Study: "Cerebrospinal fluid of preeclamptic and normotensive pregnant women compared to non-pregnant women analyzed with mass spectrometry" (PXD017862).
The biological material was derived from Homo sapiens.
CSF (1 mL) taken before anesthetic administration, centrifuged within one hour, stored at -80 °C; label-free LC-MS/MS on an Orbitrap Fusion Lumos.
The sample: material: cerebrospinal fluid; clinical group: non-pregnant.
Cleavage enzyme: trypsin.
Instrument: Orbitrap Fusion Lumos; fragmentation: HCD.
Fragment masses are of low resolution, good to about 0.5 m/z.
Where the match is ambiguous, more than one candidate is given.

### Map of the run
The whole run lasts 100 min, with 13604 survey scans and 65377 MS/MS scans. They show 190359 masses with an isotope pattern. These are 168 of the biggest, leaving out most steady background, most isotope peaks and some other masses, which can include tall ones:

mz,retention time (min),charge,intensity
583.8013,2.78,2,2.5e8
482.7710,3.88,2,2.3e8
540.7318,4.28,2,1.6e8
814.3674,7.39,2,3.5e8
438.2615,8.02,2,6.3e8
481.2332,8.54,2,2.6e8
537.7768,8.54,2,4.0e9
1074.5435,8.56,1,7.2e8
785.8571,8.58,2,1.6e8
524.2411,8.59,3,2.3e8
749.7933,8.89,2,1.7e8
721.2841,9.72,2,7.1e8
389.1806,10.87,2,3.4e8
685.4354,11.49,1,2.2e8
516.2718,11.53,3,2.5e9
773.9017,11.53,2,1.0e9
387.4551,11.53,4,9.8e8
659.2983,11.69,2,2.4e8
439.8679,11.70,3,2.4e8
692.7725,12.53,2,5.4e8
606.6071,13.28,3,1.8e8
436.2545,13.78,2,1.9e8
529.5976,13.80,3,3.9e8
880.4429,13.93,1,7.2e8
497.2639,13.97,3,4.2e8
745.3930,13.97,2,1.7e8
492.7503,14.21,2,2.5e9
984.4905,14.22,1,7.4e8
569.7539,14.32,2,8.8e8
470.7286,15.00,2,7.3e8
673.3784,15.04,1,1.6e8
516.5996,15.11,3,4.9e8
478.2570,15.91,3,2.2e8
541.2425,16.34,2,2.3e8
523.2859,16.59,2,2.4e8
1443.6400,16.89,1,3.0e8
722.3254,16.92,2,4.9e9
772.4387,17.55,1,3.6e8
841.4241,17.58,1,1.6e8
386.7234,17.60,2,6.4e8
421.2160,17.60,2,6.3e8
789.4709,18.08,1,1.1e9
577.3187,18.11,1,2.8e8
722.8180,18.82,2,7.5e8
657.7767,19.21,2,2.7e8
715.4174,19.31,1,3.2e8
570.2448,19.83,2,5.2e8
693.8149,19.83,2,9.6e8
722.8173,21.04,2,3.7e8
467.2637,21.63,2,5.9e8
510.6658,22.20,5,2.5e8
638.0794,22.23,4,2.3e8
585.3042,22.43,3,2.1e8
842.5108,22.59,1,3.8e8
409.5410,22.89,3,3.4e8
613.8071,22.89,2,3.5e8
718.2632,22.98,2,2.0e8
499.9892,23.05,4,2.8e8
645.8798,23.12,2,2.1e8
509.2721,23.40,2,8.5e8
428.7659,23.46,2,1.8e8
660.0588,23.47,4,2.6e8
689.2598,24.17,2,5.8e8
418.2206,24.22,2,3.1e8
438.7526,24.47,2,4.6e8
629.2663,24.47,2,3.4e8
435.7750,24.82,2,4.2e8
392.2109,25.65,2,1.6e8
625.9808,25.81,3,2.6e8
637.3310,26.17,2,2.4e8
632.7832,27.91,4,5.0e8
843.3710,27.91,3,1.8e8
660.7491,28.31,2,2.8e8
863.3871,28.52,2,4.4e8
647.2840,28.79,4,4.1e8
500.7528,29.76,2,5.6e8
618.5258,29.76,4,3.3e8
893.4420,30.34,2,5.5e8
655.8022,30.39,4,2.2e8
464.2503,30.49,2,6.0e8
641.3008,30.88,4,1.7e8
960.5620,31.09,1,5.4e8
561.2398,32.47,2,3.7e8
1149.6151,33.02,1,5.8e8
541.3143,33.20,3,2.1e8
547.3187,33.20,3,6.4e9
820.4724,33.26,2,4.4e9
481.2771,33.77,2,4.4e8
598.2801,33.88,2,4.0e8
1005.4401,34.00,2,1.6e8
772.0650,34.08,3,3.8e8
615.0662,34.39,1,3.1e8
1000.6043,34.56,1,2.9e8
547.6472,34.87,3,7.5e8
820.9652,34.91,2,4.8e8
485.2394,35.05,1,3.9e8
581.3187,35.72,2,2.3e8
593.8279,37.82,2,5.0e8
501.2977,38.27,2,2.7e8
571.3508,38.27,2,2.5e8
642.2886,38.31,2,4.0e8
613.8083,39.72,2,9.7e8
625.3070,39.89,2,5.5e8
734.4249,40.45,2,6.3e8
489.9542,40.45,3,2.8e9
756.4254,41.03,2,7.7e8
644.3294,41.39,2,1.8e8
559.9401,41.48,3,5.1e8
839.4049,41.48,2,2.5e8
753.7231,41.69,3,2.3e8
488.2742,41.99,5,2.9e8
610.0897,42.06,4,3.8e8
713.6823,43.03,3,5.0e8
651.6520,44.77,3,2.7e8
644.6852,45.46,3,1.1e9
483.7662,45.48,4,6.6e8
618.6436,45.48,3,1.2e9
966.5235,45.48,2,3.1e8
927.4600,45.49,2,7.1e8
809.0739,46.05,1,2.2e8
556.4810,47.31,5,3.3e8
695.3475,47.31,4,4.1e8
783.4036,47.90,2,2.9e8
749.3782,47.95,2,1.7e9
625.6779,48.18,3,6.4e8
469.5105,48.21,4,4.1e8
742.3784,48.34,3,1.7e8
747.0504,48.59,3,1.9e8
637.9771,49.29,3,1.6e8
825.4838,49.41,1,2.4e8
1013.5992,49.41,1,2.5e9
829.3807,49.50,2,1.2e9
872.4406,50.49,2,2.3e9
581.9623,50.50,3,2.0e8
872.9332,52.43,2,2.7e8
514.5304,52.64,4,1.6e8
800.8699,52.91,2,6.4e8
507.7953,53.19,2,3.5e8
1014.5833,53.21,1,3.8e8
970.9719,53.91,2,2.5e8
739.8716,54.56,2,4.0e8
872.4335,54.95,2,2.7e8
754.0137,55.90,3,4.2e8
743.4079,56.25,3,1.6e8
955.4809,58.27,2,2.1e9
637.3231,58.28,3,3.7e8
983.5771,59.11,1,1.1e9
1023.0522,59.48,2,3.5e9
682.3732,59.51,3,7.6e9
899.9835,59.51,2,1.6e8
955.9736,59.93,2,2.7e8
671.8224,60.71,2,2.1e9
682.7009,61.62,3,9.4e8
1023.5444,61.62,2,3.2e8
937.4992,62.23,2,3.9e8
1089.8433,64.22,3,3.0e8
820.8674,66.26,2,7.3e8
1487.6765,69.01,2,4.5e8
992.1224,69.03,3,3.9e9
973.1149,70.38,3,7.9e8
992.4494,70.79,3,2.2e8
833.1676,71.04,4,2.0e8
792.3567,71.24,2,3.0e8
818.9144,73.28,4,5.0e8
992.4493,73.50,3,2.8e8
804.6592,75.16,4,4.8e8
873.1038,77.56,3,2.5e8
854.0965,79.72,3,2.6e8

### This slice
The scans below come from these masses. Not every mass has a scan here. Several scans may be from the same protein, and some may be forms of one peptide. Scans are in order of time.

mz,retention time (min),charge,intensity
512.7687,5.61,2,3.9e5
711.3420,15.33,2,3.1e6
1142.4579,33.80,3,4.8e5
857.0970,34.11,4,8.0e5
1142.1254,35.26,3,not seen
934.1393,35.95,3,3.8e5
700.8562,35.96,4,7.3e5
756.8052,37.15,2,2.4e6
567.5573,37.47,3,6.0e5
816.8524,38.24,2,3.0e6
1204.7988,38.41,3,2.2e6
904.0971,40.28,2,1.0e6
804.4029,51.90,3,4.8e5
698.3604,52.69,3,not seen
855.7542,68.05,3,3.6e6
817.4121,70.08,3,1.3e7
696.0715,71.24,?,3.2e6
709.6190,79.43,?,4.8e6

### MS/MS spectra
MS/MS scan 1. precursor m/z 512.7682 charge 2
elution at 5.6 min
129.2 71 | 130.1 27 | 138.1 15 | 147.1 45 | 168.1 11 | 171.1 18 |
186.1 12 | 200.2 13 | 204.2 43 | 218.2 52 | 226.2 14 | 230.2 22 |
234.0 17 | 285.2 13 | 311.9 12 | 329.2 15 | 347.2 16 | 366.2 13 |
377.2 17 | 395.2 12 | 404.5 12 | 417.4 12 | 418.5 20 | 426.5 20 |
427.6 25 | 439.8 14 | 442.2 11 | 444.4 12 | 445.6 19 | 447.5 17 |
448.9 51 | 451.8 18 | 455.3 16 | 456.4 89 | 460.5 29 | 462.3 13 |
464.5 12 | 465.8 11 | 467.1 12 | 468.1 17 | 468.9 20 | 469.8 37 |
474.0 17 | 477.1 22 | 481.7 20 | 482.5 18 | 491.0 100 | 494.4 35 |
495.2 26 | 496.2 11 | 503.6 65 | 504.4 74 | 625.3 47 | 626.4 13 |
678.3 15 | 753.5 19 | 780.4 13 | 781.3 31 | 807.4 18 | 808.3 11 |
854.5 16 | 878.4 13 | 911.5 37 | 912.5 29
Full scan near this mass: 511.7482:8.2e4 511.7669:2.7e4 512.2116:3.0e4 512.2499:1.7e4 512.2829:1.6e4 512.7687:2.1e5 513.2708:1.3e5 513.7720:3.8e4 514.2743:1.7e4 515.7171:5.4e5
Fragment matches: y1 (147.1); y2 (218.2); y3 (347.2); y4 (462.3); y5 (625.3); y6 (753.5); y7 (854.5); y8 (911.5); y8^2 (456.4); b2 (171.1); b6 (678.3); b7 (807.4); b8 (878.4); y1-18 (129.2); y2-18 (200.2); y3-18 (329.2); parent-18^2 (503.6); y5 iso1 (626.4); b7 iso1 (808.3)
Proposed sequence: IGTKYN(deam)EAK, probability 99%
From: Receptor-type tyrosine-protein phosphatase zeta (PTPRZ1, P23471)

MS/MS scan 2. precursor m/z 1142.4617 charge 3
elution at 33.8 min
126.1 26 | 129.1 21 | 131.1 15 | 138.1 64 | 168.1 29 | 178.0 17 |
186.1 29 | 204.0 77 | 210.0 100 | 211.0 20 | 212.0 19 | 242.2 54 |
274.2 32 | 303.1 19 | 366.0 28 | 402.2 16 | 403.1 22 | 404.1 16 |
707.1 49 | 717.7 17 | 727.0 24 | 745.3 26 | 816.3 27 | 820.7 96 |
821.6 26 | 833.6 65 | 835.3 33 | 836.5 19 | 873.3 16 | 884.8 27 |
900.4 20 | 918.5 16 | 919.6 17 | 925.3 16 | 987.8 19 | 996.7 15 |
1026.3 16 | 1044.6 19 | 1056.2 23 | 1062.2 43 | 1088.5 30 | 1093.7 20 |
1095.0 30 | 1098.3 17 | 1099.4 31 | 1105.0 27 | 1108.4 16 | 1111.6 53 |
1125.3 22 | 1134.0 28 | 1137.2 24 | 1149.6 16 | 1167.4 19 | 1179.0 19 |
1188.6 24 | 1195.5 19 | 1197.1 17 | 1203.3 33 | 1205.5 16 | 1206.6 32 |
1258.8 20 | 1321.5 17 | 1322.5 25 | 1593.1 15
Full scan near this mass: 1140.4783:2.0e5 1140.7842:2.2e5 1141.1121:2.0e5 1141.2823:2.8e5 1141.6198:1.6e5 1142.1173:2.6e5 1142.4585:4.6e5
Fragment matches: y2^2 (168.1); y6 (745.3); y7 (816.3); y10 (1206.6); y11 (1321.5); y15^2 (919.6); y17^2 (1026.3); y18^2 (1095.0); y20^2 (1203.3); y27^3 (1062.2); y28^3 (1105.0); b2 (242.2); b3 (402.2); b10 (1108.4); b17^2 (996.7); y8-17 (900.4); y10-18 (1188.6)
Proposed sequence: IQC(cam)AAGYEQSEHN(deam)VC(cam)QDIDEC(cam)TAGTHN(deam)C(cam)R, probability 30% or IQC(cam)AAGYEQSEHNVC(cam)QDIDEC(cam)TAGTHN(deam)C(cam)R as its M+1 isotope, probability 30% or IQC(cam)AAGYEQSEHNVC(cam)Q(deam)DIDEC(cam)TAGTHN(deam)C(cam)R, probability 25% or something else, probability 15%
From: EGF-containing fibulin-like extracellular matrix protein 1 (EFEMP1, Q12805)

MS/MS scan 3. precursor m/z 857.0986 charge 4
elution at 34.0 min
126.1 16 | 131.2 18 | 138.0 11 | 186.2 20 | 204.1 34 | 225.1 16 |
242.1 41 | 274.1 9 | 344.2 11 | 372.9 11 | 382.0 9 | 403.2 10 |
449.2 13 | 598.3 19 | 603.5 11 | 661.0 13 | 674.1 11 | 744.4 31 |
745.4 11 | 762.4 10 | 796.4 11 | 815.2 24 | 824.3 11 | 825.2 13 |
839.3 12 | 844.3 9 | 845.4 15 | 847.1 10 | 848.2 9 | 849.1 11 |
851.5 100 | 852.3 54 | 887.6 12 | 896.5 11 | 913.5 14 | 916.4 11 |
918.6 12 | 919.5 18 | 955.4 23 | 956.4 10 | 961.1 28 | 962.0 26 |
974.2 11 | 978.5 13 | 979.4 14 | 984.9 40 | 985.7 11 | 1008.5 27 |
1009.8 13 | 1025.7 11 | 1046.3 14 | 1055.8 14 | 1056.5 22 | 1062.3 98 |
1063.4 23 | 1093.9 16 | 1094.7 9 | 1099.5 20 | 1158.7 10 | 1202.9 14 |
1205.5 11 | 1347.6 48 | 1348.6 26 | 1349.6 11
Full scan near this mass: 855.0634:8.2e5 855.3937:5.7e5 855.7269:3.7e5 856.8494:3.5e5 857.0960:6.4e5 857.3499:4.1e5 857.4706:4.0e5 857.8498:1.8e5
Fragment matches: y3 (449.2); y5^2 (344.2); y6 (744.4); y6^2 (372.9); y7 (815.2); y8 (916.4); y10 (1205.5); y10^2 (603.5); y11^2 (661.0); y17^2 (1025.7); y18^2 (1093.9); y19^2 (1158.7); y25^3 (984.9); b2 (242.1); a12 (1347.6); b2-17 or y3^2 (225.1); y6 iso1 (745.4)
Proposed sequence: IQC(cam)AAGYEQ(deam)SEHNVC(cam)QDIDEC(cam)TAGTHNC(cam)R as its M+1 isotope, probability 70% or IQ(deam)C(cam)AAGYEQSEHNVC(cam)QDIDEC(cam)TAGTHNC(cam)R as its M+1 isotope, probability 15% or something else, probability 15%
From: EGF-containing fibulin-like extracellular matrix protein 1 (EFEMP1, Q12805)

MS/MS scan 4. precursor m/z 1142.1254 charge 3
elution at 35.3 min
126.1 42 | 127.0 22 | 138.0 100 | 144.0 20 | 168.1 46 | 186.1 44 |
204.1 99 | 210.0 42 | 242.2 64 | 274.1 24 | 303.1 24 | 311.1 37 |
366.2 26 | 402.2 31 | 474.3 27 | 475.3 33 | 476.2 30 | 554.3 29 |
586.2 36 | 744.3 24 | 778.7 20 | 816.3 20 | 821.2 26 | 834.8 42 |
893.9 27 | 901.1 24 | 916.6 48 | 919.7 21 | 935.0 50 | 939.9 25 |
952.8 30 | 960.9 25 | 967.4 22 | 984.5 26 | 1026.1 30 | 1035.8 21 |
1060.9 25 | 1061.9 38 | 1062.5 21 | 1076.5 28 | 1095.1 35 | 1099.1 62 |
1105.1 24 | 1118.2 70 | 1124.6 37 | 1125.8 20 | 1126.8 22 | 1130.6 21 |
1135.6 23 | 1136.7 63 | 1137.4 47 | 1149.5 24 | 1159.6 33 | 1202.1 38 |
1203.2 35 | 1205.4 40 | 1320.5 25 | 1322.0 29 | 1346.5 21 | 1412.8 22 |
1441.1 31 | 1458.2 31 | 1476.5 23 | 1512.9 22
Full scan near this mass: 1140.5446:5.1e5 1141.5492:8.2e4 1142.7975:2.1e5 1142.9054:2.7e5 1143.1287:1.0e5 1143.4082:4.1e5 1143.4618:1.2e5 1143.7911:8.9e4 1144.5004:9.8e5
Fragment matches: y2^2 (168.1); y4 (586.2); y6 (744.3); y8 (916.6); y9 (1076.5); y10 (1205.4); y11 (1320.5); y15^2 (919.7); y17^2 (1026.1); y23^2 (1412.8); y24^2 (1441.1); y25^2 (1476.5); y27^3 (1061.9); b2 (242.2); b3 (402.2); a12 (1346.5)
Proposed sequence: IQC(cam)AAGYEQSEHNVC(cam)Q(deam)DIDEC(cam)TAGTHNC(cam)R, probability 45% or IQC(cam)AAGYEQ(deam)SEHNVC(cam)QDIDEC(cam)TAGTHNC(cam)R, probability 25% or IQC(cam)AAGYEQSEHN(deam)VC(cam)QDIDEC(cam)TAGTHNC(cam)R, probability 15%
Same sequence; the site is what is uncertain.
From: EGF-containing fibulin-like extracellular matrix protein 1 (EFEMP1, Q12805)

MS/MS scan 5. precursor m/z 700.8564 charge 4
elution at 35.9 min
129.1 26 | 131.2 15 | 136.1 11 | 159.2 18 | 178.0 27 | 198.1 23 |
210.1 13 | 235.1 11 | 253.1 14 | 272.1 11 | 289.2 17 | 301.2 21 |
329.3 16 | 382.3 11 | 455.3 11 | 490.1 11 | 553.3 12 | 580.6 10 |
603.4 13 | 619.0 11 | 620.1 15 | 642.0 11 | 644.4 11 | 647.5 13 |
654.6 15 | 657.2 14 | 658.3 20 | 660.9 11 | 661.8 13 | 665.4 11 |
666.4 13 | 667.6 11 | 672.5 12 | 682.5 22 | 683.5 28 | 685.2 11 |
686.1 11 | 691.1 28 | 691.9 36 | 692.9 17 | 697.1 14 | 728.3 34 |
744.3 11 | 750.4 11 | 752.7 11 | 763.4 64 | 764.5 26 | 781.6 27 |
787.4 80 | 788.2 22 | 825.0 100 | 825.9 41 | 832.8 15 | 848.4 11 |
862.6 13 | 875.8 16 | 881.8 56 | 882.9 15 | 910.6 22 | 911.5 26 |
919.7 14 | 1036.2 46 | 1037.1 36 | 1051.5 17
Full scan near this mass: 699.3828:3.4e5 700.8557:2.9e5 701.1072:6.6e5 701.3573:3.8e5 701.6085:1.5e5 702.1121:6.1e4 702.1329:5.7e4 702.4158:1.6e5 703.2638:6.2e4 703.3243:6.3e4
Fragment matches: y6 (666.4); y7 (763.4); y7^2 (382.3); y18^2 (1036.2); y20^3 (787.4); y21^3 (825.0); y22^3 (862.6); y23^3 (881.8); b2 (159.2); b4 (329.3); b14^2 (744.3); b3-18 (198.1); a2 (131.2); y3-18 or a4 (301.2); y9 or b10 (1051.5); immonium Y (136.1); y7 iso1 (764.5)
Proposed sequence: ASGLLC(cam)QPHSHSLVYVC(cam)KPTFVGSR, probability 99%
From: Dickkopf-related protein 3 (DKK3, Q9UBP4)

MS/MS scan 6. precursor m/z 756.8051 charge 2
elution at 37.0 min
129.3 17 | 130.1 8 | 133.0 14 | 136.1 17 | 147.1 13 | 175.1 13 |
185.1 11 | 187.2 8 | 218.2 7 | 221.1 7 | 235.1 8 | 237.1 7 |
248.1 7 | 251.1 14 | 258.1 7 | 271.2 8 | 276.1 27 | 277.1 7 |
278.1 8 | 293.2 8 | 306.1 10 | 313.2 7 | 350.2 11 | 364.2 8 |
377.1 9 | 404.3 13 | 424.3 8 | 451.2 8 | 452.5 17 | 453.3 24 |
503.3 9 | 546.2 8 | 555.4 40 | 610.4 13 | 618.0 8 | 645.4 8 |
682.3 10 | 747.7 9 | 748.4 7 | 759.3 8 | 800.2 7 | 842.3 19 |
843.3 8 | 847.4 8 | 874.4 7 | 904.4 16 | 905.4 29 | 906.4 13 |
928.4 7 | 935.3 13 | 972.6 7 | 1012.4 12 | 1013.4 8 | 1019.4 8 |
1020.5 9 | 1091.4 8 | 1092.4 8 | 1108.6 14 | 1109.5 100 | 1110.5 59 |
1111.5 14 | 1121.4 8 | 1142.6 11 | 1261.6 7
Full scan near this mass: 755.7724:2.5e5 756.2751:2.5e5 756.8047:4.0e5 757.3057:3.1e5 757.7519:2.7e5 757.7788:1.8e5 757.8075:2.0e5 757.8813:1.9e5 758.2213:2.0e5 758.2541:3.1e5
Fragment matches: y1 (175.1); y3 (451.2); y5 (682.3); y6 (842.3); y8 (1012.4); y9 (1109.5); y9^2 (555.4); b2 (276.1); b3 (404.3); y9-18 (1091.4); b2-18 (258.1); a2 (248.1); parent-18^2 (747.7); y6 iso1 (843.3); y8 iso1 (1013.4); y9 iso1 (1110.5)
Proposed sequence: DC(cam)QPGLC(cam)C(cam)AFQ(deam)R, probability 98%
From: Dickkopf-related protein 3 (DKK3, Q9UBP4)

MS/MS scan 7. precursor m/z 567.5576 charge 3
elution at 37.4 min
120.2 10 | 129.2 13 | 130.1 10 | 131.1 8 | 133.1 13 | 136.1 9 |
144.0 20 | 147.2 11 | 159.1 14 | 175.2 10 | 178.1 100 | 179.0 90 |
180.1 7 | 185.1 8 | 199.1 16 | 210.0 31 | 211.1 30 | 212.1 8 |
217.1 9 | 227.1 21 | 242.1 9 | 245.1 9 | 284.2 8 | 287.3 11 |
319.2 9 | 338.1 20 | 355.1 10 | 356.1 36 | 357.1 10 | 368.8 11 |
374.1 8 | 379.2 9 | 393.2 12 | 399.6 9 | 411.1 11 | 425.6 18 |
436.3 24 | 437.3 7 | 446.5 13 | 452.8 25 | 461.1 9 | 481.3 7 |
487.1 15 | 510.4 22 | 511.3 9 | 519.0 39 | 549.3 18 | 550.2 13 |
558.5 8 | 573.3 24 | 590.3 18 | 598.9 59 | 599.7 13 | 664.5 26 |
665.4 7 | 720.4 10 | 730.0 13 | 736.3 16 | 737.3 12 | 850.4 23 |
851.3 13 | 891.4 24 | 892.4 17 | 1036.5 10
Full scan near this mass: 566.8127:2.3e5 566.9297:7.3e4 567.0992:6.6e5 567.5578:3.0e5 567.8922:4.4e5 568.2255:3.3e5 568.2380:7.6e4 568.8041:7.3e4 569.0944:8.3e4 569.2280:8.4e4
Fragment matches: y1 (175.2); y3 (379.2); y4 (436.3); y5 (573.3); y5^2 (287.3); y6 (736.3); y6^2 (368.8); y7 (850.4); y7^3 (284.2); y8 (1036.5); y8^2 (519.0); y9^2 (598.9); y10^2 (664.5); b2 (245.1); b3 (374.1); b2-18 (227.1); b3-18 (356.1); a2 (217.1); immonium F (120.2); immonium Y (136.1); immonium W (159.1); b3-18 iso1 (357.1); y4 iso1 (437.3)
Proposed sequence: EDEMC(cam)WNYHGGFR, probability 99%
From: EGF-containing fibulin-like extracellular matrix protein 1 (EFEMP1, Q12805)

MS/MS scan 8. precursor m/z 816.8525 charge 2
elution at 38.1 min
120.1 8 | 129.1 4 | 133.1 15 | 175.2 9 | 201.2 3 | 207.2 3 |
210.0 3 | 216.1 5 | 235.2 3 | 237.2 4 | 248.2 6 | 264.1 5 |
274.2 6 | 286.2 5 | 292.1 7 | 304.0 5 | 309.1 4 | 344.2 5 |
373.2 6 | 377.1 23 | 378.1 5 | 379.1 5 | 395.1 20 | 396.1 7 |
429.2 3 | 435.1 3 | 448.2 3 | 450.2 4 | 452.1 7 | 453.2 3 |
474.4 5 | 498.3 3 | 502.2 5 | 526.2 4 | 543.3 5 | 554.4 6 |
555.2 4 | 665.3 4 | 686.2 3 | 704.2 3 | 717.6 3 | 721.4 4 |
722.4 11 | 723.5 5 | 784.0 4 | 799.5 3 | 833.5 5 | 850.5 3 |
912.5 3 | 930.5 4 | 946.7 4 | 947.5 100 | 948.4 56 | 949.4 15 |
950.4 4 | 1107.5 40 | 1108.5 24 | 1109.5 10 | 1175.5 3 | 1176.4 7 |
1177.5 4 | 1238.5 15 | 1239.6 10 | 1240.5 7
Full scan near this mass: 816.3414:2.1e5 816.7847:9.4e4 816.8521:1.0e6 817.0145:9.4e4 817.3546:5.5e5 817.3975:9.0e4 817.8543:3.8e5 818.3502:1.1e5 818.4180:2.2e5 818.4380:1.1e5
Fragment matches: y1 (175.2); y2 (274.2); y3 (373.2); y4 (502.2); y5 (665.3); y6 (722.4); y7 (850.5); y8 (947.5); y8^2 (474.4); y9 (1107.5); y9^2 (554.4); y10 (1238.5); b2 (235.2); b3 (395.1); b4 (526.2); b5 (686.2); y7-17 (833.5); y8-17 (930.5); b3-18 (377.1); a2 (207.2); a4 (498.3); b3 iso1 (396.1); y6 iso1 (723.5); y8 iso1 (948.4); y9 iso1 (1108.5); y10 iso1 (1239.6)
Proposed sequence: FSC(cam)MC(cam)PQGYQ(deam)VVR, probability 99%
From: EGF-containing fibulin-like extracellular matrix protein 1 (EFEMP1, Q12805)

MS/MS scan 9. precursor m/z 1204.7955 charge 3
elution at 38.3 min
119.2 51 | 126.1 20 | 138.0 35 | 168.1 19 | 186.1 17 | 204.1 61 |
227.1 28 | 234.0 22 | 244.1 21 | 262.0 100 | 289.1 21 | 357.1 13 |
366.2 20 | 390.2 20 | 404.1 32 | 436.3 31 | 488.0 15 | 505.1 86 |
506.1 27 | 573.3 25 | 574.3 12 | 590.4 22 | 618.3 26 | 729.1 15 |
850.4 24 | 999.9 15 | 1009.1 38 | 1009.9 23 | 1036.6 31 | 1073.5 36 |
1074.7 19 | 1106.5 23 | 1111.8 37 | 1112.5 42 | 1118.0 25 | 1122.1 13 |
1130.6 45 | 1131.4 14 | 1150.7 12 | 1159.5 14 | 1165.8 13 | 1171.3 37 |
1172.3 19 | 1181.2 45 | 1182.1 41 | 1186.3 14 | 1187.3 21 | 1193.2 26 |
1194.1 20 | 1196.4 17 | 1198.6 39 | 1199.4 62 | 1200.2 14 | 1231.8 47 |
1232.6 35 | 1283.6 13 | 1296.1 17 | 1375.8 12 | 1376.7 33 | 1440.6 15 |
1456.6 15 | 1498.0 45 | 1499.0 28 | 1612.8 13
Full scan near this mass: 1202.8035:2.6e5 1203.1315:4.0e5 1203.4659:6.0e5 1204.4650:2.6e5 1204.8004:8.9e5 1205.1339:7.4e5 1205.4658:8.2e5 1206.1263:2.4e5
Fragment matches: y4 (436.3); y5 (573.3); y7 (850.4); y8 (1036.6); y9 (1196.4); y11 (1456.6); y11^2 (729.1); y15^2 (1009.1); y16^2 (1073.5); y17^2 (1130.6); y18^2 (1181.2); y19^2 (1231.8); y20^2 (1296.1); y22^2 (1440.6); y23^2 (1498.0); b2 (262.0); b3 (390.2); b4 (505.1); b5 (618.3); b9 (1150.7); y15-18^2 (999.9); b2-18 (244.1); b4-17 (488.0); b19-18^2 (1199.4); a2 (234.0); parent-18^3 (1198.6); b4 iso1 (506.1); y5 iso1 (574.3)
Proposed sequence: TC(cam)QDINEC(cam)ETTNEC(cam)REDEMC(cam)WNYHGGFR as its M+1 isotope, probability 50% or TC(cam)QDIN(deam)EC(cam)ETTNEC(cam)REDEMC(cam)WNYHGGFR, probability 25% or TC(cam)QDINEC(cam)ETTN(deam)EC(cam)REDEMC(cam)WNYHGGFR, probability 10%
From: EGF-containing fibulin-like extracellular matrix protein 1 (EFEMP1, Q12805)

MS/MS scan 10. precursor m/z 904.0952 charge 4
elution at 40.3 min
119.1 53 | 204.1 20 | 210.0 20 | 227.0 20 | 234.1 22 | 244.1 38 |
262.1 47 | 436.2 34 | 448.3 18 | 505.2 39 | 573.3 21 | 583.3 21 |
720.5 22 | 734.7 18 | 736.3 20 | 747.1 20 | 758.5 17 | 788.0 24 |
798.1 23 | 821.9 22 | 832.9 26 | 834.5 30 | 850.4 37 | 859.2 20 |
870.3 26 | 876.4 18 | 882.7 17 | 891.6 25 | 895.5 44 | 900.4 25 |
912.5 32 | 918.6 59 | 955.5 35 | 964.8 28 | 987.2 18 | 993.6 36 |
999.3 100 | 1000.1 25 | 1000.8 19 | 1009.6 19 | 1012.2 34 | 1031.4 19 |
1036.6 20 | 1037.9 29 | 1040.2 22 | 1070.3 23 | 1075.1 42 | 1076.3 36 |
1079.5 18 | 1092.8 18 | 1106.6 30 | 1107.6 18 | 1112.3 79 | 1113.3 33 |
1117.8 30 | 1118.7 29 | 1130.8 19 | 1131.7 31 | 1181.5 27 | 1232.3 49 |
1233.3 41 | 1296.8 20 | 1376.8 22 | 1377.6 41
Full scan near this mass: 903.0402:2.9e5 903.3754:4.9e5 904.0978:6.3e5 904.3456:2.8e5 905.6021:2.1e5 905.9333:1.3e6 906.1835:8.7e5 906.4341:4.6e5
Fragment matches: y4 (436.2); y5 (573.3); y6 (736.3); y7 (850.4); y8 (1036.6); y17^2 (1130.8); y18^2 (1181.5); y18^3 (788.0); y19^2 (1232.3); y19^3 (821.9); y20^2 (1296.8); y21^2 (1376.8); y23^3 (999.3); y25^3 (1075.1); y26^3 (1117.8); b2 (262.1); b4 (505.2); b2-18 (244.1); a2 (234.1)
Proposed sequence: TC(cam)QDINEC(cam)ETTN(deam)EC(cam)REDEMC(cam)WNYHGGFR as its M+1 isotope, probability 65% or TC(cam)QDIN(deam)EC(cam)ETTN(deam)EC(cam)REDEMC(cam)WNYHGGFR, probability 15% or TC(cam)QDINEC(cam)ETTNEC(cam)REDEMC(cam)WN(deam)YHGGFR as its M+1 isotope, probability 5% or something else, probability 15%
From: EGF-containing fibulin-like extracellular matrix protein 1 (EFEMP1, Q12805)

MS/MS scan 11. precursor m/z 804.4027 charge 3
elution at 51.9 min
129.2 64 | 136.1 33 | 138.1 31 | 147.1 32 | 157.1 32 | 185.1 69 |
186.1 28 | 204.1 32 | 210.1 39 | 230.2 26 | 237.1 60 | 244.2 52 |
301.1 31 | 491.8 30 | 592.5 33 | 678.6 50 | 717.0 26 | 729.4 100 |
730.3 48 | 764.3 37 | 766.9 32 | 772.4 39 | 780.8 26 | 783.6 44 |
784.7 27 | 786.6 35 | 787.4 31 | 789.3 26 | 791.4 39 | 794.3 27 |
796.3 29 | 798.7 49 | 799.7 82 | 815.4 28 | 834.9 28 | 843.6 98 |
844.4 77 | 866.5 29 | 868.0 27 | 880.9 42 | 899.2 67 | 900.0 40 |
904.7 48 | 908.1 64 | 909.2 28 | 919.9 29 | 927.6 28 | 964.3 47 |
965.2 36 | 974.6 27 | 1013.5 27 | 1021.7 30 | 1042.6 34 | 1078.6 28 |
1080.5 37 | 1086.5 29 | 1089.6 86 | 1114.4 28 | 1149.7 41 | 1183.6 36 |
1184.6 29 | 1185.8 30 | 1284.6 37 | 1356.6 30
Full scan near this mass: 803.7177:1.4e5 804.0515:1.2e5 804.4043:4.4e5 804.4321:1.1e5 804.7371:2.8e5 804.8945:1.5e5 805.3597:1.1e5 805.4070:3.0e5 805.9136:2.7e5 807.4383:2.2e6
Fragment matches: y6 (729.4); y7 (866.5); y10 (1183.6); y10^2 (592.5); y11 (1284.6); y12^2 (678.6); y15^2 (815.4); y16^2 (843.6); y18^2 (964.3); y19^2 (1021.7); y20^2 (1078.6); y21^2 (1114.4); y22^2 (1149.7); y22^3 (766.9); b2 (185.1); a2 or y1-18 (157.1); parent-18^3 (798.7); immonium Y (136.1); y6 iso1 (730.3); y10 iso1 (1184.6)
Proposed sequence: LAANDLQGCAVATGPYHPIWTGR, probability 98%
From: Reticulon-4 receptor (RTN4R, Q9BZR6)

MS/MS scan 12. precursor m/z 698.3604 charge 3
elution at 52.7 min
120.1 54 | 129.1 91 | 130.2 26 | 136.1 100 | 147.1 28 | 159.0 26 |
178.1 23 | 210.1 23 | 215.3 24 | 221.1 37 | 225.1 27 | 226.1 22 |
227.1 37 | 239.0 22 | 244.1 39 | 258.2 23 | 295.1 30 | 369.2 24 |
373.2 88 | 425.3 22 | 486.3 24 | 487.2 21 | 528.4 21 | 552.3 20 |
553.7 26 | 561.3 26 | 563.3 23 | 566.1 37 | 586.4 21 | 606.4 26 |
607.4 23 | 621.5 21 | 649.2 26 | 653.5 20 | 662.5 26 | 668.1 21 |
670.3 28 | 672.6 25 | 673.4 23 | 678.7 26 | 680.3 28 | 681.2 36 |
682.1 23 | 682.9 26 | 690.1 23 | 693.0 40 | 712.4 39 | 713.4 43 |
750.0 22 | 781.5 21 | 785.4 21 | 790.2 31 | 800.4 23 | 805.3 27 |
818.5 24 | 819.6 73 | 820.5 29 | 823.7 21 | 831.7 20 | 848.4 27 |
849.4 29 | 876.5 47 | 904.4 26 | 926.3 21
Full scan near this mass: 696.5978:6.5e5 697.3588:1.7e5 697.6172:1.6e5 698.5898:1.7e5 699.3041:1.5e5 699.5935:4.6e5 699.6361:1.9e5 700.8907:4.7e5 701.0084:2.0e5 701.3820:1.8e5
Fragment matches: none
Proposed sequence: unidentified

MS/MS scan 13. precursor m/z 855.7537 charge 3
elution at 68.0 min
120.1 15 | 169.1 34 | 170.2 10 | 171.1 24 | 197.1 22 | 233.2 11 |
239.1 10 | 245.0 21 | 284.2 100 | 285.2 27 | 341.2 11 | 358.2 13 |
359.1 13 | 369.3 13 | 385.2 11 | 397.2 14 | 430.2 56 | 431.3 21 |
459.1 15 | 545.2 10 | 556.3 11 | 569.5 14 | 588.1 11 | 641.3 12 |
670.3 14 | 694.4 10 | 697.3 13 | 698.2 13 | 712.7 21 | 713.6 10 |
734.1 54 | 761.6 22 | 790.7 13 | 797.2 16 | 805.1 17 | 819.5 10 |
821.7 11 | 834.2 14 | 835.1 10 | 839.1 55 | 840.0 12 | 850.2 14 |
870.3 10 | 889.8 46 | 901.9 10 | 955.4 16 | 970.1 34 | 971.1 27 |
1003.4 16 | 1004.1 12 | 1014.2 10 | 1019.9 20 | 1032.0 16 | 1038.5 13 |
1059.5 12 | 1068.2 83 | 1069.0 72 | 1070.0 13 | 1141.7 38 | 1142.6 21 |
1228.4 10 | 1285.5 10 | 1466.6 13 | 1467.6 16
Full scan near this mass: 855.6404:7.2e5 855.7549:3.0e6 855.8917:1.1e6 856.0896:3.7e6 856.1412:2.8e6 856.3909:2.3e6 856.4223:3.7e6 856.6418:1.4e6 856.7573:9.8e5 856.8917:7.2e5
Fragment matches: none
Proposed sequence: unidentified

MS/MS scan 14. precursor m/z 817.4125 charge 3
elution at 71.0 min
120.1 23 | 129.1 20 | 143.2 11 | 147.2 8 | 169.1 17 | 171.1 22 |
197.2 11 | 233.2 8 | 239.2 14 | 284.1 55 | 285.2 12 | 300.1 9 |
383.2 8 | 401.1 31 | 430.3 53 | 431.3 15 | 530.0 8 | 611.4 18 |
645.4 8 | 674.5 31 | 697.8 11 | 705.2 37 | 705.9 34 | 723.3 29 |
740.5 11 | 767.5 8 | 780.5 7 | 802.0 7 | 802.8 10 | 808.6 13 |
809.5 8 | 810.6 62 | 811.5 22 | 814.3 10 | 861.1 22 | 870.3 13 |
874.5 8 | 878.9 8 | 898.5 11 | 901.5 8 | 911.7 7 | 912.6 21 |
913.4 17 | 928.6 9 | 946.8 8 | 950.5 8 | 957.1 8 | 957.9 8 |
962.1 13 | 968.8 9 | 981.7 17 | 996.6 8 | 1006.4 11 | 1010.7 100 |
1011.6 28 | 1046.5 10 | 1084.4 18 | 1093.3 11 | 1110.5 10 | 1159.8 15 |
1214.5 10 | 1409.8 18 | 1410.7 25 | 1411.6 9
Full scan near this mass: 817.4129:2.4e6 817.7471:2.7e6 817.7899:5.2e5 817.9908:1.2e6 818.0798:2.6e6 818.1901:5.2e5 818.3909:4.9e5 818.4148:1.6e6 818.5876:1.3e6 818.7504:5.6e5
Fragment matches: y4 (430.3); y8 (898.5); y13 (1409.8); y13^2 (705.2); y15^2 (810.6); y16^2 (861.1); y17^2 (912.6); y18^2 (962.1); y19^2 (1010.7); y19^3 (674.5); y20^3 (723.3); b2 (171.1); b3 (284.1); b9 (928.6); y7-18 (767.5); a2 (143.2); y10 or y20^2 (1084.4); immonium F (120.1)
Proposed sequence: GLLFPVCTPLPVEGELCHDPASR, probability 99%
From: Dickkopf-related protein 3 (DKK3, Q9UBP4)

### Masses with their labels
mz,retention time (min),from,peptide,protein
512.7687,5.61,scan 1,IGTKYN(deam)EAK,PTPRZ1
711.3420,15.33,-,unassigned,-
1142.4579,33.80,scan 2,IQC(cam)AAGYEQSEHN(deam)VC(cam)QDIDEC(cam)TAGTHN(deam)C(cam)R (modification uncertain),EFEMP1
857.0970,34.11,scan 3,IQC(cam)AAGYEQ(deam)SEHNVC(cam)QDIDEC(cam)TAGTHNC(cam)R as its M+1 isotope (uncertain),EFEMP1
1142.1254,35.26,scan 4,IQC(cam)AAGYEQSEHNVC(cam)Q(deam)DIDEC(cam)TAGTHNC(cam)R (site uncertain),EFEMP1
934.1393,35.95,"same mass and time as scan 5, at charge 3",ASGLLC(cam)QPHSHSLVYVC(cam)KPTFVGSR,DKK3
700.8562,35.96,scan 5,ASGLLC(cam)QPHSHSLVYVC(cam)KPTFVGSR,DKK3
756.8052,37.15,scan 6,DC(cam)QPGLC(cam)C(cam)AFQ(deam)R,DKK3
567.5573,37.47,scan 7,EDEMC(cam)WNYHGGFR,EFEMP1
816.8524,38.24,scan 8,FSC(cam)MC(cam)PQGYQ(deam)VVR,EFEMP1
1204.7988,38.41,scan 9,TC(cam)QDINEC(cam)ETTNEC(cam)REDEMC(cam)WNYHGGFR as its M+1 isotope (modification uncertain),EFEMP1
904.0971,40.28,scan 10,TC(cam)QDINEC(cam)ETTN(deam)EC(cam)REDEMC(cam)WNYHGGFR as its M+1 isotope (modification uncertain),EFEMP1
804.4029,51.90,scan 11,LAANDLQGCAVATGPYHPIWTGR,RTN4R
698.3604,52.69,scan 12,unassigned,-
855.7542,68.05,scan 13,unassigned,-
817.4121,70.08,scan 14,GLLFPVCTPLPVEGELCHDPASR,DKK3
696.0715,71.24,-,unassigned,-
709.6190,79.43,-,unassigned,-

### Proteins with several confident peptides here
- Scans 2, 3, 4, 7, 8, 9 and 10: 4 peptides of EGF-containing fibulin-like extracellular matrix protein 1 (EFEMP1, Q12805). These scans cover residues 157-185, 316-328 and 331-358 of its 493 residues.
- Scans 5, 6 and 14: 3 peptides of Dickkopf-related protein 3 (DKK3, Q9UBP4). These scans cover residues 213-247 and 268-292 of its 350 residues.